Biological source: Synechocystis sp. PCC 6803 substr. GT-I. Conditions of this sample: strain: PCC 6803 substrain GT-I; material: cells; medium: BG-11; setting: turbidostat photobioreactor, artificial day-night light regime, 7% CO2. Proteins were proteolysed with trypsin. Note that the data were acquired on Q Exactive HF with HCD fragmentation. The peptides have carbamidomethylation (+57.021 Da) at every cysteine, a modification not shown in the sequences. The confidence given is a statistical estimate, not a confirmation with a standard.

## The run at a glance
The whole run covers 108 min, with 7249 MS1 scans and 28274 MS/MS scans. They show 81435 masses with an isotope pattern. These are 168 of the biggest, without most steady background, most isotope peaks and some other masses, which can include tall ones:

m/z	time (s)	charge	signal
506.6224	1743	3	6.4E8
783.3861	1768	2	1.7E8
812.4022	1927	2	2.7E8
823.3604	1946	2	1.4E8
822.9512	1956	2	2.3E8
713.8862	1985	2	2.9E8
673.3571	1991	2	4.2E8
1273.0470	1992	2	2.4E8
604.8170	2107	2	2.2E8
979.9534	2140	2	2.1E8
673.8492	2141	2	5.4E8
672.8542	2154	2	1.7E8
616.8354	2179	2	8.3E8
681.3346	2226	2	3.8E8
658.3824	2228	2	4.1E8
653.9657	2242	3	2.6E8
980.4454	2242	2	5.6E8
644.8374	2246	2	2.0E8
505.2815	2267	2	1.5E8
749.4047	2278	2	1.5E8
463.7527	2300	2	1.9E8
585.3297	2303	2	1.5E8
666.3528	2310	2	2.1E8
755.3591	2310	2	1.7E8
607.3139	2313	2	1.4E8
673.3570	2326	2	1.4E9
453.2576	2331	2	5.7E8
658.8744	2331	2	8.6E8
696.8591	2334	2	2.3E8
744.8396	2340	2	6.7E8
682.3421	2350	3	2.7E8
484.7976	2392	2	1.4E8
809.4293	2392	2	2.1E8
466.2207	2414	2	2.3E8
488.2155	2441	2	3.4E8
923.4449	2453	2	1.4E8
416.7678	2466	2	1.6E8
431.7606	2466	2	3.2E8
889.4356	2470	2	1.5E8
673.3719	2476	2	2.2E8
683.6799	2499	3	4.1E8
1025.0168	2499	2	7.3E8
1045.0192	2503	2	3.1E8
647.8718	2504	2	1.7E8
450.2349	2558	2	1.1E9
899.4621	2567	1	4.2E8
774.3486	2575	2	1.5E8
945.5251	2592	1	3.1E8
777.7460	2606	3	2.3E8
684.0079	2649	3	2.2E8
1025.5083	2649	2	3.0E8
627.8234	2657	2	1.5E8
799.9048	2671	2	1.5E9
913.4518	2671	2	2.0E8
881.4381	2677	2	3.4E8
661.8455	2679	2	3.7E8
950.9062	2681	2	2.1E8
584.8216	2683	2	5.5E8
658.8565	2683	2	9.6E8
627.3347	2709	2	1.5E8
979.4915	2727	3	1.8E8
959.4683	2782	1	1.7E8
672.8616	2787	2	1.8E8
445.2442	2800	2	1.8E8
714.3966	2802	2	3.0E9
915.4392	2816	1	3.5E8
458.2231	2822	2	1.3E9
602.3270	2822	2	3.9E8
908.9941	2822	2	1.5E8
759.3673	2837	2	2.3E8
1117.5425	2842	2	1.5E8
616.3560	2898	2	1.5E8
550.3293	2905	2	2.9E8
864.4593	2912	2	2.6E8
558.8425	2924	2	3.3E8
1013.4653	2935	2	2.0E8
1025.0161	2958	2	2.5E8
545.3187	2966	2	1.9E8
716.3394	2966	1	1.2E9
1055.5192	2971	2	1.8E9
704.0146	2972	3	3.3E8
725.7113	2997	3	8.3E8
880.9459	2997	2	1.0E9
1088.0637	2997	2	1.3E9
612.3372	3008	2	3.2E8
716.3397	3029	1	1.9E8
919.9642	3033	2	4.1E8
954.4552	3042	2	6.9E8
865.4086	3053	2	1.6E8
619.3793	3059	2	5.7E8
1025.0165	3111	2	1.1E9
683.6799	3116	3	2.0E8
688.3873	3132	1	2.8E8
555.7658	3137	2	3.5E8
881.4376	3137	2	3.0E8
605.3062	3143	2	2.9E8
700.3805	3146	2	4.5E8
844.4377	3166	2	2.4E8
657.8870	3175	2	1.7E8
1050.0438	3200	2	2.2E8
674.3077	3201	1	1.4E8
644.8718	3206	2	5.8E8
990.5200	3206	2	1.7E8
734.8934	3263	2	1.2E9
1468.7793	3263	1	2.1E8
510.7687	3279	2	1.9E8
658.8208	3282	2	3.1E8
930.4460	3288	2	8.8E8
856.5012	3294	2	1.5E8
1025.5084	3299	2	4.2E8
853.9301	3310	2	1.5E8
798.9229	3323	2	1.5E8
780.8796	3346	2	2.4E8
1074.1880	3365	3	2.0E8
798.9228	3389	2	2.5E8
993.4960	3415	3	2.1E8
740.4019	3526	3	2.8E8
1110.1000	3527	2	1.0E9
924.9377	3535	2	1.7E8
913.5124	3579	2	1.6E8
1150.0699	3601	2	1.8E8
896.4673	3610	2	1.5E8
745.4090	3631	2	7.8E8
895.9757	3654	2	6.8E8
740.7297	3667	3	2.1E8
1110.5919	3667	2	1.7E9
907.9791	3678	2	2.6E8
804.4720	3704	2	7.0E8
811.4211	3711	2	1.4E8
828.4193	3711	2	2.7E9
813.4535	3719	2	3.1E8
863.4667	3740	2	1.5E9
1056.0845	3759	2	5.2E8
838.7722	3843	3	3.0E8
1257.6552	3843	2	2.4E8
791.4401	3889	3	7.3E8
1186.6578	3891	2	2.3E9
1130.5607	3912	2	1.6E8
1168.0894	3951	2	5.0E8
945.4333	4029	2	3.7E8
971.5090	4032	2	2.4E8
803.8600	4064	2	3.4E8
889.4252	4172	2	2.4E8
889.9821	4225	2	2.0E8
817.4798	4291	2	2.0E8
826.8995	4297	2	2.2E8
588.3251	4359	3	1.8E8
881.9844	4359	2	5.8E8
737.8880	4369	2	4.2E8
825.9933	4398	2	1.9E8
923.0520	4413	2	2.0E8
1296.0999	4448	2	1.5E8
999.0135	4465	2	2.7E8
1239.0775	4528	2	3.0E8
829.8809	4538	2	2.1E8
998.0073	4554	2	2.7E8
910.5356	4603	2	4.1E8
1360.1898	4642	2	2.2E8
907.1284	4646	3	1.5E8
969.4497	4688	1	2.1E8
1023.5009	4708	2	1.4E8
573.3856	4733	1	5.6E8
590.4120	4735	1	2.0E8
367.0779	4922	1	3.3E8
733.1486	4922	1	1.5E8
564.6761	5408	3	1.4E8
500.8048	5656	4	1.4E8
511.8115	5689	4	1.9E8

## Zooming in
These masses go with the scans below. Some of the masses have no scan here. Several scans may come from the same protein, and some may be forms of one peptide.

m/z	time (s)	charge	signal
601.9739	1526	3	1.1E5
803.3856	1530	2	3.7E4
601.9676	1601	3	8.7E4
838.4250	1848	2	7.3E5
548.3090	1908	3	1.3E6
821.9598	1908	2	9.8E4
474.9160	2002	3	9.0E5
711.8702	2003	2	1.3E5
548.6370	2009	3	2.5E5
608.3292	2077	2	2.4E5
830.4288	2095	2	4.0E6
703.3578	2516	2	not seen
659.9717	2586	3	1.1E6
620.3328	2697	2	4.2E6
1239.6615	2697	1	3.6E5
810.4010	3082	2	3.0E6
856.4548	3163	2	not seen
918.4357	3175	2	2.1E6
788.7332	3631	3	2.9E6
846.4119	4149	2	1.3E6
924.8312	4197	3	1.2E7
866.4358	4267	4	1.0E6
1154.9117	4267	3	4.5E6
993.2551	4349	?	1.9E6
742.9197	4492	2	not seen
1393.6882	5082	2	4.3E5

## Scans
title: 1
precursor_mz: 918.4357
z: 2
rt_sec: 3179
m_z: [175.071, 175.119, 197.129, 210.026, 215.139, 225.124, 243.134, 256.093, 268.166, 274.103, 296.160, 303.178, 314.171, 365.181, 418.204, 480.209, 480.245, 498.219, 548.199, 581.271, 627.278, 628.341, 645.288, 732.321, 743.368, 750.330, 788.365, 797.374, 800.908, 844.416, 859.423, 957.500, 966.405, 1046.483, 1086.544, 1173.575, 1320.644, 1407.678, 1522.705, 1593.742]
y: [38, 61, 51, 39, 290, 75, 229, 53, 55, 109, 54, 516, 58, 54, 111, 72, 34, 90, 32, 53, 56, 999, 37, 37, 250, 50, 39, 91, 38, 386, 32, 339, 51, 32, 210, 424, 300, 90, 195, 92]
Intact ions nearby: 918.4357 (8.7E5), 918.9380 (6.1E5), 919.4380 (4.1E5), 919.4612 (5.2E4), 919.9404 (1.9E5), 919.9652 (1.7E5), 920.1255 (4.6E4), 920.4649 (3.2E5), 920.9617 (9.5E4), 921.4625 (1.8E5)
Proposed peptides: no reliable match

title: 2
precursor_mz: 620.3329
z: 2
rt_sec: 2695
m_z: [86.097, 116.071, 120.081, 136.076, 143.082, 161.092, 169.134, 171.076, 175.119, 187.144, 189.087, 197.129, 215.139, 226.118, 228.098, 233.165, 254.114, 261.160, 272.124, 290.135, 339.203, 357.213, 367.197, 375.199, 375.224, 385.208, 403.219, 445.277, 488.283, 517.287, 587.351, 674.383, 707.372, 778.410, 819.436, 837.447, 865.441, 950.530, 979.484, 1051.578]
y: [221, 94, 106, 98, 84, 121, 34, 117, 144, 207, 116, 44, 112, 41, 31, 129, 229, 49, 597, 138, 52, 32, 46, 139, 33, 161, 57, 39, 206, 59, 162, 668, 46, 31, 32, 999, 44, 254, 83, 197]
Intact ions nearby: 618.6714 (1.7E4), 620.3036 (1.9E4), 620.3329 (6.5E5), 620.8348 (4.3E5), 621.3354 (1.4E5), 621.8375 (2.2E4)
Proposed peptides:
  STTLYSVLAER: confident, 99%
Source protein: General secretion pathway protein E (gspE, Q55155)
Fragment annotation:
imm(L/I): 86.097
imm(Y): 136.076
a2: 161.092
b2-H2O: 171.076
y1: 175.119
internal-TL-CO: 187.144
b2: 189.087
internal-TL-H2O: 197.129
internal-TL: 215.139
b3-H2O: 272.124
b3: 290.135
y3: 375.199
a4: 375.224
b4-H2O: 385.208
b4: 403.219
y4: 488.283
y9-H2O²⁺: 517.287
y5: 587.351
y6: 674.383
y7-H2O: 819.436
y7: 837.447
y8: 950.530
y9: 1051.578

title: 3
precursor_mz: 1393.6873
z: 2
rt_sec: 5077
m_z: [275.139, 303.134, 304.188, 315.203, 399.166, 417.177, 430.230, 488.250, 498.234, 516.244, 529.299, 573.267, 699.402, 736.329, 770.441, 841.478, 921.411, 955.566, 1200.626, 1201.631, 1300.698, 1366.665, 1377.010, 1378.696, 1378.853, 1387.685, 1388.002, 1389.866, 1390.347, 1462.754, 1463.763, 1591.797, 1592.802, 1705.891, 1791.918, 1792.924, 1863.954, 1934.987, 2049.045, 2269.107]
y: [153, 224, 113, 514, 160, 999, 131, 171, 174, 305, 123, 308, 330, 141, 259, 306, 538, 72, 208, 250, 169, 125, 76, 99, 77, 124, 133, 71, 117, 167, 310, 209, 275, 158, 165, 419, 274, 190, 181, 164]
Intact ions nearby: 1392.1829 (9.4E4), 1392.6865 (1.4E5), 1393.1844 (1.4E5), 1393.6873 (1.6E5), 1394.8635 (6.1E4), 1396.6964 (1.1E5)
Proposed peptides:
  NALFCLDSAWKSAKEGSQGSHVYTK picked at isotope +2: doubtful, 35%
Source protein: Alpha-2-macroglobulin (A2M, Q7SIH1, Bos taurus), a common contaminant, if the peptide is right
Fragment annotation:
b8: 921.411
b14: 1592.802
y16: 1792.924
y17: 1863.954

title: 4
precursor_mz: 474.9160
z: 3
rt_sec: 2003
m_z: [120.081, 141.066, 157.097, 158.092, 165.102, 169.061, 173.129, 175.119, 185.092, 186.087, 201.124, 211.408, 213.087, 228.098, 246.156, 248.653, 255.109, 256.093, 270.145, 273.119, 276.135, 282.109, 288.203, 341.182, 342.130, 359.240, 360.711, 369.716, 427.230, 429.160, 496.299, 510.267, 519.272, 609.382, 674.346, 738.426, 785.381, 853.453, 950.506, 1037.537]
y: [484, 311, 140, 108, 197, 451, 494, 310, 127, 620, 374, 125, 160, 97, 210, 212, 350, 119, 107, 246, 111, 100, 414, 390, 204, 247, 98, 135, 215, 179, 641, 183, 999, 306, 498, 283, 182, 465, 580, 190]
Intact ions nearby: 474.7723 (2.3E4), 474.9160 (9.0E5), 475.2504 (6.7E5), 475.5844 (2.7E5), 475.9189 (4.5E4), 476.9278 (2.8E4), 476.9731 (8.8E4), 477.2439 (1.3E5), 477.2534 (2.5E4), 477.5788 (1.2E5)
Proposed peptides:
  ANSLSPDEIHLAR: confident, 99%
Source protein: General secretion pathway protein E (gspE, Q55155)
Fragment annotation:
internal-SP-CO: 157.097
a2: 158.092
b2-NH3: 169.061
internal-SL-CO: 173.129
y1: 175.119
internal-SP: 185.092
b2: 186.087
internal-SL: 201.124
internal-PD: 213.087
y2: 246.156
y4²⁺: 248.653
b3-H2O: 255.109
b3-NH3: 256.093
b3: 273.119
internal-PDE: 342.130
y3: 359.240
y6-H2O²⁺: 360.711
y6²⁺: 369.716
y7²⁺: 427.230
internal-SPDE: 429.160
y4: 496.299
y9-H2O²⁺: 510.267
y9²⁺: 519.272
y5: 609.382
y6: 738.426
y7: 853.453
y8: 950.506
y9: 1037.537

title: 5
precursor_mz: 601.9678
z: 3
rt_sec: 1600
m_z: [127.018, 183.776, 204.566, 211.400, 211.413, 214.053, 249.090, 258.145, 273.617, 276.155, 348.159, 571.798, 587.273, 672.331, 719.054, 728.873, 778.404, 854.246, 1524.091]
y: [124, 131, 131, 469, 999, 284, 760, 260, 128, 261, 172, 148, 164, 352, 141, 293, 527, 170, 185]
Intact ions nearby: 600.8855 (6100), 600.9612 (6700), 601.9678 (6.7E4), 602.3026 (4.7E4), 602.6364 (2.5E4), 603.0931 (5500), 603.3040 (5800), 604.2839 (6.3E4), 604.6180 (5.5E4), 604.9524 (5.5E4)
Proposed peptides:
  TM[Oxidation]VINSPQGLREAN[Deamidated]EK: fairly confident, 85%
Source protein: Glutathione synthetase (gshB, P73493)
Fragment annotation:
b2: 249.090
y2-H2O: 258.145
y2: 276.155
b3: 348.159
y10²⁺: 571.798
y12²⁺: 672.331
y13²⁺: 728.873
y14²⁺: 778.404

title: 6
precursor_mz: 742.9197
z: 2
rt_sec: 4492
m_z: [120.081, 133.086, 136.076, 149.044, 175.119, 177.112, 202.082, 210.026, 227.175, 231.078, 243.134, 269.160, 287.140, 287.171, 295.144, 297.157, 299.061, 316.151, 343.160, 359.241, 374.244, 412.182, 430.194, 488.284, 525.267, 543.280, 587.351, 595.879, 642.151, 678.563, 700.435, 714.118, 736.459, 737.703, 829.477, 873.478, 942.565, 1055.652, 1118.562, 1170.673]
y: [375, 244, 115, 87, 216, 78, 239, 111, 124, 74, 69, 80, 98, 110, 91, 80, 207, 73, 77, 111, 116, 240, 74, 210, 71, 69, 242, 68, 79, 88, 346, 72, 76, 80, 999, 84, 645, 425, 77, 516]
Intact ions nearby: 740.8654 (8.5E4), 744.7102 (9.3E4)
Proposed peptides:
  GGSLDLLELVEALR: confident, 99%
Source protein: Biosynthetic arginine decarboxylase 2 (speA2, P72587)
Fragment annotation:
y1: 175.119
b3: 202.082
internal-LL: 227.175
internal-LE: 243.134
b4-H2O: 297.157
internal-SLD: 316.151
y3: 359.241
b5-H2O: 412.182
b5: 430.194
y4: 488.284
b6-H2O: 525.267
b6: 543.280
y5: 587.351
y6: 700.435
y7: 829.477
y8: 942.565
y9: 1055.652
y10: 1170.673

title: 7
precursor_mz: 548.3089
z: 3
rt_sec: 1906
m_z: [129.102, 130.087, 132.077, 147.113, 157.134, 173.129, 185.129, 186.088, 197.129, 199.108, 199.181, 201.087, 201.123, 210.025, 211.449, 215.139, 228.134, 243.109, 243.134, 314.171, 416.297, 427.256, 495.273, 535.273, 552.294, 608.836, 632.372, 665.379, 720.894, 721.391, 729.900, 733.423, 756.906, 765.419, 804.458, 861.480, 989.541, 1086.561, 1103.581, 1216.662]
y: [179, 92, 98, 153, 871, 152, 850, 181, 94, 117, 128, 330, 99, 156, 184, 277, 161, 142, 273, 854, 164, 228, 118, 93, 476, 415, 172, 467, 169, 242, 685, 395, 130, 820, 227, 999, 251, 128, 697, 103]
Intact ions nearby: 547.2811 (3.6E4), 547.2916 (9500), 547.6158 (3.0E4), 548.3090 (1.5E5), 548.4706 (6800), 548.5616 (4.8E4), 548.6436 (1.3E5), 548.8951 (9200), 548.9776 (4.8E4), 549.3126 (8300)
Proposed peptides:
  IAELINQGATTDRIK: confident, 99%
Source protein: General secretion pathway protein E (gspE, Q55155)
Fragment annotation:
y1-H2O: 129.102
y1-NH3: 130.087
y1: 147.113
a2: 157.134
b2: 185.129
internal-QG: 186.088
internal-AE: 201.087
internal-EL-CO: 215.139
internal-IN: 228.134
internal-NQ: 243.109
internal-EL: 243.134
b3: 314.171
y3: 416.297
b4: 427.256
y9²⁺: 495.273
y10²⁺: 552.294
y11²⁺: 608.836
y5: 632.372
y12²⁺: 665.379
y13-H2O²⁺: 720.894
y13-NH3²⁺: 721.391
y13²⁺: 729.900
y6: 733.423
y14-NH3²⁺: 756.906
y14²⁺: 765.419
y7: 804.458
y8: 861.480
y9: 989.541
y10-NH3: 1086.561
y10: 1103.581
y11: 1216.662

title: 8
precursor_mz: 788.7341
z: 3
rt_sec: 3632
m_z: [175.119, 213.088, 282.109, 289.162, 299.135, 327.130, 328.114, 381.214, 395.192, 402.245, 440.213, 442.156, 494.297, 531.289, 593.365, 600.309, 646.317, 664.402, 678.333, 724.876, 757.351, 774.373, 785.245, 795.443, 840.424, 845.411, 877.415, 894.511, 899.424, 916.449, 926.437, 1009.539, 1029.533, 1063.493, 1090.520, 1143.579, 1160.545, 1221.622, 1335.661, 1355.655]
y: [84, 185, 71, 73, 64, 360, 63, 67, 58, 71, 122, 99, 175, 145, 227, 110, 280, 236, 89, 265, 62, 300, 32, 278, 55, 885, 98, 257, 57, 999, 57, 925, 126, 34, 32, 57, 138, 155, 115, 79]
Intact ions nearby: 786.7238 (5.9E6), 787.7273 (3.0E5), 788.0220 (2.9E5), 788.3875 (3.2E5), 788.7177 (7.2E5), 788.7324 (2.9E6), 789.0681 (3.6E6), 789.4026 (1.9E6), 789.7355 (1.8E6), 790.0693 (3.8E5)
Proposed peptides:
  PPSVLVAMVDPDNLAAQDELNR: confident, 99%
Source protein: General secretion pathway protein E (gspE, Q55155)
Fragment annotation:
y1: 175.119
internal-DP: 213.088
y2: 289.162
internal-PDN: 327.130
internal-DPD: 328.114
b4: 381.214
y3: 402.245
internal-PDNL: 440.213
internal-DPDN: 442.156
b5: 494.297
y4: 531.289
b6: 593.365
y5: 646.317
b7: 664.402
y12²⁺: 678.333
y6-NH3: 757.351
y6: 774.373
b8: 795.443
y7: 845.411
y16-H2O²⁺: 877.415
b9: 894.511
y8-NH3: 899.424
y8: 916.449
b10: 1009.539
y9: 1029.533
y10: 1143.579
b12: 1221.622
b13: 1335.661
y12: 1355.655

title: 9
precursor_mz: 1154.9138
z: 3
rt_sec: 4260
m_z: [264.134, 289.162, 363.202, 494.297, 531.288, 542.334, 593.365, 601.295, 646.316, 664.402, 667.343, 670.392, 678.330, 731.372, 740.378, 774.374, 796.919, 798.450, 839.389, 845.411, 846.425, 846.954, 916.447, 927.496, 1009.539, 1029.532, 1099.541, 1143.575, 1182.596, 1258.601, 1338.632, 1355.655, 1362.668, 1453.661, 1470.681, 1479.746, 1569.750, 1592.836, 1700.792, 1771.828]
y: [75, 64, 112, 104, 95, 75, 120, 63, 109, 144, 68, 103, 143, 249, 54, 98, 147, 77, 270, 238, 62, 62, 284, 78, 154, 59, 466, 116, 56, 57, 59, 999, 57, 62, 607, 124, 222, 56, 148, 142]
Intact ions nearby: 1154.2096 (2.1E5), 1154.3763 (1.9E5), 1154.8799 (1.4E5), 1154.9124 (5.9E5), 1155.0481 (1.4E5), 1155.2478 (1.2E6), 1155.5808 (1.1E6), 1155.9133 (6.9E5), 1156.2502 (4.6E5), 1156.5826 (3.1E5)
Against scan 8, this peptide measures about 1098.54 Da heavier. The peaks in common include scan 8's y5, y6, y7, y8, y9, y10, y12 and y12²⁺. Moved by the same mass: that scan's b4 to 1479.746 (b14 here), b5 to 1592.836 (b15 here).
Proposed peptides:
  FLPLAQQEGDPPSVLVAMVDPDNLAAQDELNR: confident, 99%
Source protein: General secretion pathway protein E (gspE, Q55155)
Fragment annotation:
y2: 289.162
internal-PPSVL: 494.297
y4: 531.288
b5: 542.334
internal-PPSVLV: 593.365
y5: 646.316
internal-PLAQQE: 667.343
b6: 670.392
y12²⁺: 678.330
y6: 774.374
b7: 798.450
y7: 845.411
y8: 916.447
b8: 927.496
y9: 1029.532
b10: 1099.541
y10: 1143.575
y22²⁺: 1182.596
y11: 1258.601
y12-NH3: 1338.632
y12: 1355.655
b13-H2O: 1362.668
y13-NH3: 1453.661
y13: 1470.681
b14: 1479.746
y14: 1569.750
b15: 1592.836
y15: 1700.792
y16: 1771.828

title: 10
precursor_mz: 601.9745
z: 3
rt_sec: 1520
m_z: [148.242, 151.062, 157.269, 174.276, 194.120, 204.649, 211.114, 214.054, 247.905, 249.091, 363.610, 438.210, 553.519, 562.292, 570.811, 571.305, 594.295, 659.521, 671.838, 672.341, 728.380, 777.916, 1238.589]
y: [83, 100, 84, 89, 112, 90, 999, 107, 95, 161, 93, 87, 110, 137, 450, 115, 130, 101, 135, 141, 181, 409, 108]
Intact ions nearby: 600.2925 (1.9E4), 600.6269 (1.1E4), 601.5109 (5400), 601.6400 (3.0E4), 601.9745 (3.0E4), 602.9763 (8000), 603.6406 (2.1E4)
Proposed peptides:
  TM[Oxidation]VINSPQGLREANEK picked at isotope +1: fairly confident, 90%
Source protein: Glutathione synthetase (gshB, P73493)
Fragment annotation:
b2: 249.091
y10-H2O²⁺: 562.292
y10²⁺: 571.305
b12²⁺: 671.838
b12²⁺ M+1: 672.341
y13²⁺: 728.380
y14²⁺: 777.916

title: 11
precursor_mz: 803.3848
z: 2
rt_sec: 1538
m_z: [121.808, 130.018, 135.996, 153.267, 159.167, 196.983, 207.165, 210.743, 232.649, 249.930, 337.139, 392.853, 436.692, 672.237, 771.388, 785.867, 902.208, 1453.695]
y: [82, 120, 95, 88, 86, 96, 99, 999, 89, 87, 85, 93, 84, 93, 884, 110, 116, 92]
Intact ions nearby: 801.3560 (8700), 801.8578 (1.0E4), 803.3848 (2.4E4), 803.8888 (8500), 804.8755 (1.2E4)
Proposed peptides: no peptide assigned

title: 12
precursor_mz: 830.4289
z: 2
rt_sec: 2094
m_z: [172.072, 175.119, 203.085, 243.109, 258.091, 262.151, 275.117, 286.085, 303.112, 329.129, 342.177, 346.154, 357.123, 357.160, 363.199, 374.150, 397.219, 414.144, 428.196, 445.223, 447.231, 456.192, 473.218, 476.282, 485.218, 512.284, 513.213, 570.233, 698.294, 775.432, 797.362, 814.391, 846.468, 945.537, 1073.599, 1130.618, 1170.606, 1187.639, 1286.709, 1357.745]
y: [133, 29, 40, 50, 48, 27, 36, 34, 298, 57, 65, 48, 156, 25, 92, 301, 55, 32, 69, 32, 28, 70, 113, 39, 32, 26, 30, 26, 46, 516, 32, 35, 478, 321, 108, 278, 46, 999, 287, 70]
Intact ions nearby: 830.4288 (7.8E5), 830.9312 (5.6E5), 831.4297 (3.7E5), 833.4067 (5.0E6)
Proposed peptides:
  GNMAVGGQVAPTTITSR: confident, 98%
Source protein: Glutathione synthetase (gshB, P73493)
Fragment annotation:
b2: 172.072
y1: 175.119
internal-MA: 203.085
internal-GGQ: 243.109
y2: 262.151
a3: 275.117
b3-NH3: 286.085
b3: 303.112
internal-VGGQ: 342.177
a4: 346.154
b4-NH3: 357.123
y3: 363.199
b4: 374.150
a5: 445.223
b5-NH3: 456.192
b5: 473.218
y4: 476.282
b6-NH3: 513.213
b7-NH3: 570.233
b8-NH3: 698.294
y7: 775.432
b9-NH3: 797.362
b9: 814.391
y8: 846.468
y9: 945.537
y10: 1073.599
y11: 1130.618
y12-NH3: 1170.606
y12: 1187.639
y13: 1286.709
y14: 1357.745

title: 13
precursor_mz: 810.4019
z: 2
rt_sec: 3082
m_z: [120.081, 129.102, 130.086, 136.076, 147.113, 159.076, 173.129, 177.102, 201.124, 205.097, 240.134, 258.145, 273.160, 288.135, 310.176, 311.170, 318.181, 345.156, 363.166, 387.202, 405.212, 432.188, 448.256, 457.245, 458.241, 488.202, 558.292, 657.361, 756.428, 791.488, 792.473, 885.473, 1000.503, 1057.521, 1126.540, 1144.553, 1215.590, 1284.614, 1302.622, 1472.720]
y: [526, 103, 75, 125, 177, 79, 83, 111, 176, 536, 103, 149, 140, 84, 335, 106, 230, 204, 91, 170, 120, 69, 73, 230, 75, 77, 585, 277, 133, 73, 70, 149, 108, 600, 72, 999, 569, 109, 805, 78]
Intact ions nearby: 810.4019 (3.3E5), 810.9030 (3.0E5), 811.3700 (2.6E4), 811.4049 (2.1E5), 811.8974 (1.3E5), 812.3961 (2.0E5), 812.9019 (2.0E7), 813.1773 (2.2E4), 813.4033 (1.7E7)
Proposed peptides:
  FGLSASGDEVVTFYK: confident, 99%
Source protein: General secretion pathway protein E (gspE, Q55155)
Fragment annotation:
imm(F): 120.081
y1-H2O: 129.102
y1-NH3: 130.086
imm(Y): 136.076
y1: 147.113
internal-SA: 159.076
internal-LS-CO: 173.129
a2: 177.102
internal-LS: 201.124
b2: 205.097
internal-GLS-H2O: 240.134
internal-GLS: 258.145
y2: 310.176
b3: 318.181
b4-H2O: 387.202
b4: 405.212
y3: 457.245
b5-H2O: 458.241
y4: 558.292
y5: 657.361
y6: 756.428
y7: 885.473
y8: 1000.503
y9: 1057.521
y10-H2O: 1126.540
y10: 1144.553
y11: 1215.590
y12-H2O: 1284.614
y12: 1302.622
y14: 1472.720

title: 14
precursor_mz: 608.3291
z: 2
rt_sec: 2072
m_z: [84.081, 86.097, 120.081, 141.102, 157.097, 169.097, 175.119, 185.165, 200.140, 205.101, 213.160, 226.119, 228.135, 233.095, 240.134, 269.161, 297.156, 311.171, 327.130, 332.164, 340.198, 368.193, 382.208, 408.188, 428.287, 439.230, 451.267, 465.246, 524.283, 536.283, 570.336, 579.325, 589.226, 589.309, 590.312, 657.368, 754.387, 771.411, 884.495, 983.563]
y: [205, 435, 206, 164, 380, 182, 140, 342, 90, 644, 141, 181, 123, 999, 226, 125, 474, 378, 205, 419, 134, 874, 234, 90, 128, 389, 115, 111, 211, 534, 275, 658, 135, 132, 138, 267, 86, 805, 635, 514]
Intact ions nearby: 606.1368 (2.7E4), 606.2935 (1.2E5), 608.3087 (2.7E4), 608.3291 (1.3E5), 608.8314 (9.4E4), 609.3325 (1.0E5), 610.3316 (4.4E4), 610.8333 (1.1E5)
Proposed peptides:
  TMVINSPQGLR: confident, 99%
Source protein: Glutathione synthetase (gshB, P73493)
Fragment annotation:
imm(L/I): 86.097
y1: 175.119
internal-VI-CO: 185.165
internal-IN-CO: 200.140
a2: 205.101
internal-VI: 213.160
internal-PQ: 226.119
internal-IN: 228.135
b2: 233.095
b3: 332.164
y5: 570.336
y6: 657.368
y7-NH3: 754.387
y7: 771.411
y8: 884.495
y9: 983.563

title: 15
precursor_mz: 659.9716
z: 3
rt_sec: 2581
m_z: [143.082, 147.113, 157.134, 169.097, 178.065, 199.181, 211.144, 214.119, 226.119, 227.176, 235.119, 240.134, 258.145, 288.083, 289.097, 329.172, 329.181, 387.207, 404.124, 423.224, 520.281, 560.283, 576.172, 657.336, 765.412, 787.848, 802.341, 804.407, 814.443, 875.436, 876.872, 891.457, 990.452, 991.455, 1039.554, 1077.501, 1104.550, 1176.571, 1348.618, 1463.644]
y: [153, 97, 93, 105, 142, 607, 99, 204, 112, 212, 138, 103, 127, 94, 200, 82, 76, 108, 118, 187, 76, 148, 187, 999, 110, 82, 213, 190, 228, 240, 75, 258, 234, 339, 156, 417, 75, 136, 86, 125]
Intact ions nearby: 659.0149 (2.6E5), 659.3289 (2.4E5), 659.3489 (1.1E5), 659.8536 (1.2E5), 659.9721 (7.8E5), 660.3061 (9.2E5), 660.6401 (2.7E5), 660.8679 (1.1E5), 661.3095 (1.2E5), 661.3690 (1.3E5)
Proposed peptides:
  ILCQDGDVSDAFPHFEK: confident, 99%
Source protein: Uncharacterized protein (sll5128, Q6ZEK2)
Fragment annotation:
y1: 147.113
a2: 199.181
b2: 227.176
internal-PH: 235.119
y2-H2O: 258.145
internal-DGD: 288.083
internal-CQ: 289.097
y5²⁺: 329.172
b3: 387.207
internal-CQD: 404.124
y3: 423.224
y4: 560.283
y5: 657.336
y14-NH3²⁺: 787.848
b7: 802.341
y6: 804.407
y7: 875.436
y9: 1077.501
y10: 1176.571
y12: 1348.618
y13: 1463.644

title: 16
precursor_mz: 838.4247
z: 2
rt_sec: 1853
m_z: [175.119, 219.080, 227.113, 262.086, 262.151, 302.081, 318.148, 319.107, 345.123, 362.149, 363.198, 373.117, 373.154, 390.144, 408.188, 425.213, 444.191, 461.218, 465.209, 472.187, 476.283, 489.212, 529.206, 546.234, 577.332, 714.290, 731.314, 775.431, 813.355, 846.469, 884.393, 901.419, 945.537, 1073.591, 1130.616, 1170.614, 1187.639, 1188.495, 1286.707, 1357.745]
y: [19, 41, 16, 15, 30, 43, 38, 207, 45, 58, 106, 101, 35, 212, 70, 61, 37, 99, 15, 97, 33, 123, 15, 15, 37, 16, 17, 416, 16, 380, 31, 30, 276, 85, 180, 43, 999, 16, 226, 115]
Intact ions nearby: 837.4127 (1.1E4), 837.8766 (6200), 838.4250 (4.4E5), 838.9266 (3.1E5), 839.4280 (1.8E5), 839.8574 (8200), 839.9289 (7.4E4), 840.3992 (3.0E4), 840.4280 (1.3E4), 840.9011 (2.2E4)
Against scan 12, this peptide measures about 15.99 Da heavier. Shared peaks include that scan's y7, y8, y9, y10, y11, y12, y13 and y14. Moved by the same mass: scan 12's b3 to 319.107, b4 to 390.144, b5 to 489.212.
Proposed peptides:
  GNM[Oxidation]AVGGQVAPTTITSR: confident, 98%
Source protein: Glutathione synthetase (gshB, P73493)
Fragment annotation:
y1: 175.119
internal-M[Oxidation]A: 219.080
internal-NM[Oxidation]: 262.086
y2: 262.151
b3-NH3: 302.081
internal-M[Oxidation]AV: 318.148
b3: 319.107
a4: 362.149
y3: 363.198
b4-NH3: 373.117
b4: 390.144
b5-CH4SO: 425.213
a5: 461.218
b5-NH3: 472.187
y4: 476.283
b5: 489.212
b6-NH3: 529.206
b6: 546.234
y5: 577.332
b8-NH3: 714.290
b8: 731.314
y7: 775.431
b9-NH3: 813.355
y8: 846.469
b10-NH3: 884.393
b10: 901.419
y9: 945.537
y10: 1073.591
y11: 1130.616
y12-NH3: 1170.614
y12: 1187.639
y13: 1286.707
y14: 1357.745

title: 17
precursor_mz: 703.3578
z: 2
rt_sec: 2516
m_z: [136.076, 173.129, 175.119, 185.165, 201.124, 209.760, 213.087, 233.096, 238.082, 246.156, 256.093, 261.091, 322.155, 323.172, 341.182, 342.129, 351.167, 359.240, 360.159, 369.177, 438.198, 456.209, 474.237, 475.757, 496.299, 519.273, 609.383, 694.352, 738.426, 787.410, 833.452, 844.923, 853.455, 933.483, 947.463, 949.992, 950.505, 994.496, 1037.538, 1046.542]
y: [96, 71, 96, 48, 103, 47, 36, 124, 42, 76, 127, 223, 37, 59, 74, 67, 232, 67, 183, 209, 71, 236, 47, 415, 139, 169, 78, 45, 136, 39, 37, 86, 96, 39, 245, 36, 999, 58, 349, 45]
Against scan 4, the neutral mass is about 17.03 Da lighter. The peaks in common include that scan's y3, y4, y5, y6, y7, y8, y9 and y9²⁺. Moved by the same mass: scan 4's b3 to 256.093.
Proposed peptides:
  AN[Ammonia-loss]SLSPDEIHLAR: leaning, 70%
Source protein: General secretion pathway protein E (gspE, Q55155), if the peptide is right
Fragment annotation:
internal-SL-CO: 173.129
y1: 175.119
internal-SL: 201.124
internal-PD: 213.087
b3-H2O: 238.082
y2: 246.156
b3: 256.093
a4: 341.182
internal-PDE: 342.129
b4-H2O: 351.167
y3: 359.240
b4: 369.177
b5-H2O: 438.198
b5: 456.209
y8²⁺: 475.757
y4: 496.299
y9²⁺: 519.273
y5: 609.383
precursor-H2O²⁺: 694.352
y6: 738.426
y7: 853.455
y8-NH3: 933.483
y8: 950.505
y9: 1037.538

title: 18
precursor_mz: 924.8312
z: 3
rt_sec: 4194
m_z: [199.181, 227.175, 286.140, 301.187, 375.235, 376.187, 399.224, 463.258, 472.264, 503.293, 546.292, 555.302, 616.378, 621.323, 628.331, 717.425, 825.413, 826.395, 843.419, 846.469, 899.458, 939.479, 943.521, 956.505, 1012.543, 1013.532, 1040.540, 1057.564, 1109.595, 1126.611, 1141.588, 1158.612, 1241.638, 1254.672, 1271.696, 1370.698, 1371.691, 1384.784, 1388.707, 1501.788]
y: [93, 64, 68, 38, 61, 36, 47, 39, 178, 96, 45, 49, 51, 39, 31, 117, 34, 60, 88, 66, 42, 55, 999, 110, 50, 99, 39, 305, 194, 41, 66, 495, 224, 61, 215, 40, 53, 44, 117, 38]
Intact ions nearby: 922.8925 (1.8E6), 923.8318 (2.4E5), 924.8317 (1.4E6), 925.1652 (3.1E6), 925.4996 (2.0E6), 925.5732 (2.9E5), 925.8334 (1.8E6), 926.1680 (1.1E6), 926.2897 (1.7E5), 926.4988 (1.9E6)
Proposed peptides:
  ILDNSATQLGLDFLITNPETLQTVR: confident, 99%
Source protein: General secretion pathway protein E (gspE, Q55155)
Fragment annotation:
a2: 199.181
b2: 227.175
internal-GLD: 286.140
y3: 375.235
internal-LDF: 376.187
internal-LGLD: 399.224
y8-H2O²⁺: 463.258
y8²⁺: 472.264
y4: 503.293
y5: 616.378
y6: 717.425
b8-H2O: 825.413
b8-NH3: 826.395
b8: 843.419
y7: 846.469
b9-NH3: 939.479
y8: 943.521
b9: 956.505
b10: 1013.532
y9-NH3: 1040.540
y9: 1057.564
b11: 1126.611
y10-NH3: 1141.588
y10: 1158.612
b12: 1241.638
y11-NH3: 1254.672
y11: 1271.696
b13-H2O: 1370.698
b13-NH3: 1371.691
y12: 1384.784
b13: 1388.707
b14: 1501.788

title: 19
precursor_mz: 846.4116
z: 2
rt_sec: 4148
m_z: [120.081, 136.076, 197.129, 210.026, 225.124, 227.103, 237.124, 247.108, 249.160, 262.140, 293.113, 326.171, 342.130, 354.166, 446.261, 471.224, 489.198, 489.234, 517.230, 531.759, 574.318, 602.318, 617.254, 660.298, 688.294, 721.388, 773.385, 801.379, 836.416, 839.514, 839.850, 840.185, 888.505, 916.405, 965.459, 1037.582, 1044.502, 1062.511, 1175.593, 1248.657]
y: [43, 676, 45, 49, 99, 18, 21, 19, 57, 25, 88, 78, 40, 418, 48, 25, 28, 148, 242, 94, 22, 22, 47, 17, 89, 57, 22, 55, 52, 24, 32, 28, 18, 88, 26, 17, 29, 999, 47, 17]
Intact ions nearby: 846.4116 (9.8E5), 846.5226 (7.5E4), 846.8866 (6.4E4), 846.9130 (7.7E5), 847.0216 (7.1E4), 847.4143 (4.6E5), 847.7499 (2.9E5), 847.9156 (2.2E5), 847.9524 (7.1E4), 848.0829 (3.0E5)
Proposed peptides:
  [Gln->pyro-Glu]-QLEYIPEDFQALDK: confident, 99%
Source protein: Biosynthetic arginine decarboxylase 2 (speA2, P72587)
Fragment annotation:
imm(F): 120.081
imm(Y): 136.076
a2: 197.129
b2: 225.124
internal-PE: 227.103
y2: 262.140
internal-EY: 293.113
a3: 326.171
internal-PED: 342.130
b3: 354.166
y4: 446.261
internal-PEDF: 489.198
a4: 489.234
b4: 517.230
y9²⁺: 531.759
y5: 574.318
internal-PEDFQ: 617.254
internal-PEDFQA: 688.294
y6: 721.388
y7: 836.416
y8: 965.459
y9-H2O: 1044.502
y9: 1062.511
y10: 1175.593

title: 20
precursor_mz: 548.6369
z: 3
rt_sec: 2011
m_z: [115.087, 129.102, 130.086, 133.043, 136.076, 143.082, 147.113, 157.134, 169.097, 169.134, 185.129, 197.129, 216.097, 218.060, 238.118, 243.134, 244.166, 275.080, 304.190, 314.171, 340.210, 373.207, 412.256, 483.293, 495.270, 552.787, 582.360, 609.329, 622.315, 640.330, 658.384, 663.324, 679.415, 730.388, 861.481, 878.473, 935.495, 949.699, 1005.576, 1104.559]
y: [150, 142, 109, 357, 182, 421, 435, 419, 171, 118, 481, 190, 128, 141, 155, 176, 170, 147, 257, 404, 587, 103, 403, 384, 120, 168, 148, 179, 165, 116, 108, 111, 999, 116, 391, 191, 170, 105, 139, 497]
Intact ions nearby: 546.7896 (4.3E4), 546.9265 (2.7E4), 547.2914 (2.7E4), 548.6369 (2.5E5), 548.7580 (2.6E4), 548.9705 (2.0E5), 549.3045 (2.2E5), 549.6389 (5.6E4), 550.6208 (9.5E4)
Compared with scan 7, this peptide measures about 0.98 Da heavier. The peaks in common include that scan's b2, b3, y1, y8 and y9²⁺. Moved by the same mass, divided by the ion's charge: that scan's y10 to 1104.559, y10²⁺ to 552.787, y11²⁺ to 609.329, y13²⁺ to 730.388.
Proposed peptides:
  IAELIN[Deamidated]QGATTDRIK: fairly confident, 95%
Source protein: General secretion pathway protein E (gspE, Q55155)
Fragment annotation:
y1-H2O: 129.102
y1-NH3: 130.086
y1: 147.113
a2: 157.134
b2: 185.129
b3: 314.171
y9²⁺: 495.270
y10²⁺: 552.787
y11²⁺: 609.329
y13²⁺: 730.388
y8: 861.481
y10: 1104.559

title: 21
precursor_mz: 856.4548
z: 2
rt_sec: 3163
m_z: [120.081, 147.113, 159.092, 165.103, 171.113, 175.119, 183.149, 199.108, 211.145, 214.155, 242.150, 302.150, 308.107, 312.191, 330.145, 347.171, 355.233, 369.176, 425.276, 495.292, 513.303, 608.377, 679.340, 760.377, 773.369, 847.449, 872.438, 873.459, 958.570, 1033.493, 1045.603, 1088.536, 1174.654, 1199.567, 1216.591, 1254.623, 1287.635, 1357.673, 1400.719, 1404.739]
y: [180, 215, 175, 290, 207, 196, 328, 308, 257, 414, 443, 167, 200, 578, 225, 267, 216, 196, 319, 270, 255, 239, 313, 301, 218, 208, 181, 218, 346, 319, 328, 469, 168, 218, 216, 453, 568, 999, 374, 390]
Proposed peptides:
  TPILAQGQDWENLVK: fairly confident, 90%
Source protein: Slr6047 protein (slr6047, Q6YRV7)
Fragment annotation:
y1: 147.113
imm(W): 159.092
a2: 171.113
b2: 199.108
b3: 312.191
b4: 425.276
precursor-H2O²⁺: 847.449
y9: 1088.536
y10-NH3: 1199.567
y10: 1216.591
y11: 1287.635
y12: 1400.719

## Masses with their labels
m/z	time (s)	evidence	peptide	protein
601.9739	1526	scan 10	TM[Oxidation]VINSPQGLREANEK picked at isotope +1	gshB
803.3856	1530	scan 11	unlabelled	-
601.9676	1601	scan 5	TM[Oxidation]VINSPQGLREAN[Deamidated]EK	gshB
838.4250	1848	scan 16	GNM[Oxidation]AVGGQVAPTTITSR	gshB
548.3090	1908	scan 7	IAELINQGATTDRIK	gspE
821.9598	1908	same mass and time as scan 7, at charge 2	IAELINQGATTDRIK	gspE
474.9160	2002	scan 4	ANSLSPDEIHLAR	gspE
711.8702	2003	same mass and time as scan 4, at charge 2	ANSLSPDEIHLAR	gspE
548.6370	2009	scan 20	IAELIN[Deamidated]QGATTDRIK	gspE
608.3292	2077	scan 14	TMVINSPQGLR	gshB
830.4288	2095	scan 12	GNMAVGGQVAPTTITSR	gshB
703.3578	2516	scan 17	AN[Ammonia-loss]SLSPDEIHLAR (uncertain)	gspE, if the peptide is right
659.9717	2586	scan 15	ILCQDGDVSDAFPHFEK	Uncharacterized protein (Q6ZEK2)
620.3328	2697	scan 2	STTLYSVLAER	gspE
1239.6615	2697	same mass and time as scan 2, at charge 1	STTLYSVLAER	gspE
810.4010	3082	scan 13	FGLSASGDEVVTFYK	gspE
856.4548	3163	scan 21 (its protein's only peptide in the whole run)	TPILAQGQDWENLVK	Slr6047 protein (Q6YRV7) (rests on one peptide)
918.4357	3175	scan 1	unlabelled	-
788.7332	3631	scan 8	PPSVLVAMVDPDNLAAQDELNR	gspE
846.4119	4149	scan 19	[Gln->pyro-Glu]-QLEYIPEDFQALDK	speA2
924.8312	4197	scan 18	ILDNSATQLGLDFLITNPETLQTVR	gspE
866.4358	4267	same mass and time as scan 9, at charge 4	FLPLAQQEGDPPSVLVAMVDPDNLAAQDELNR	gspE
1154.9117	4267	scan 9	FLPLAQQEGDPPSVLVAMVDPDNLAAQDELNR	gspE
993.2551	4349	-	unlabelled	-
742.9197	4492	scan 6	GGSLDLLELVEALR	speA2
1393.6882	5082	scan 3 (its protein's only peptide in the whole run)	NALFCLDSAWKSAKEGSQGSHVYTK picked at isotope +2 (only a guess)	A2M of Bos taurus, a contaminant, if the peptide is right (rests on one peptide)

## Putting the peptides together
- Scans 2, 4, 7, 8, 9, 13, 18 and 20: 7 peptides of General secretion pathway protein E (gspE, Q55155). These scans cover residues 118-149, 337-361, 382-392, 525-552 and 582-596 of its 672 residues. Scan 17 may belong here too.
- Scans 5, 10, 12, 14 and 16: 3 peptides of Glutathione synthetase (gshB, P73493). These scans cover residues 118-133 and 241-257 of its 320 residues.
- Scans 6 and 19: 2 peptides of Biosynthetic arginine decarboxylase 2 (speA2, P72587). These scans cover residues 59-72 and 465-478 of its 659 residues.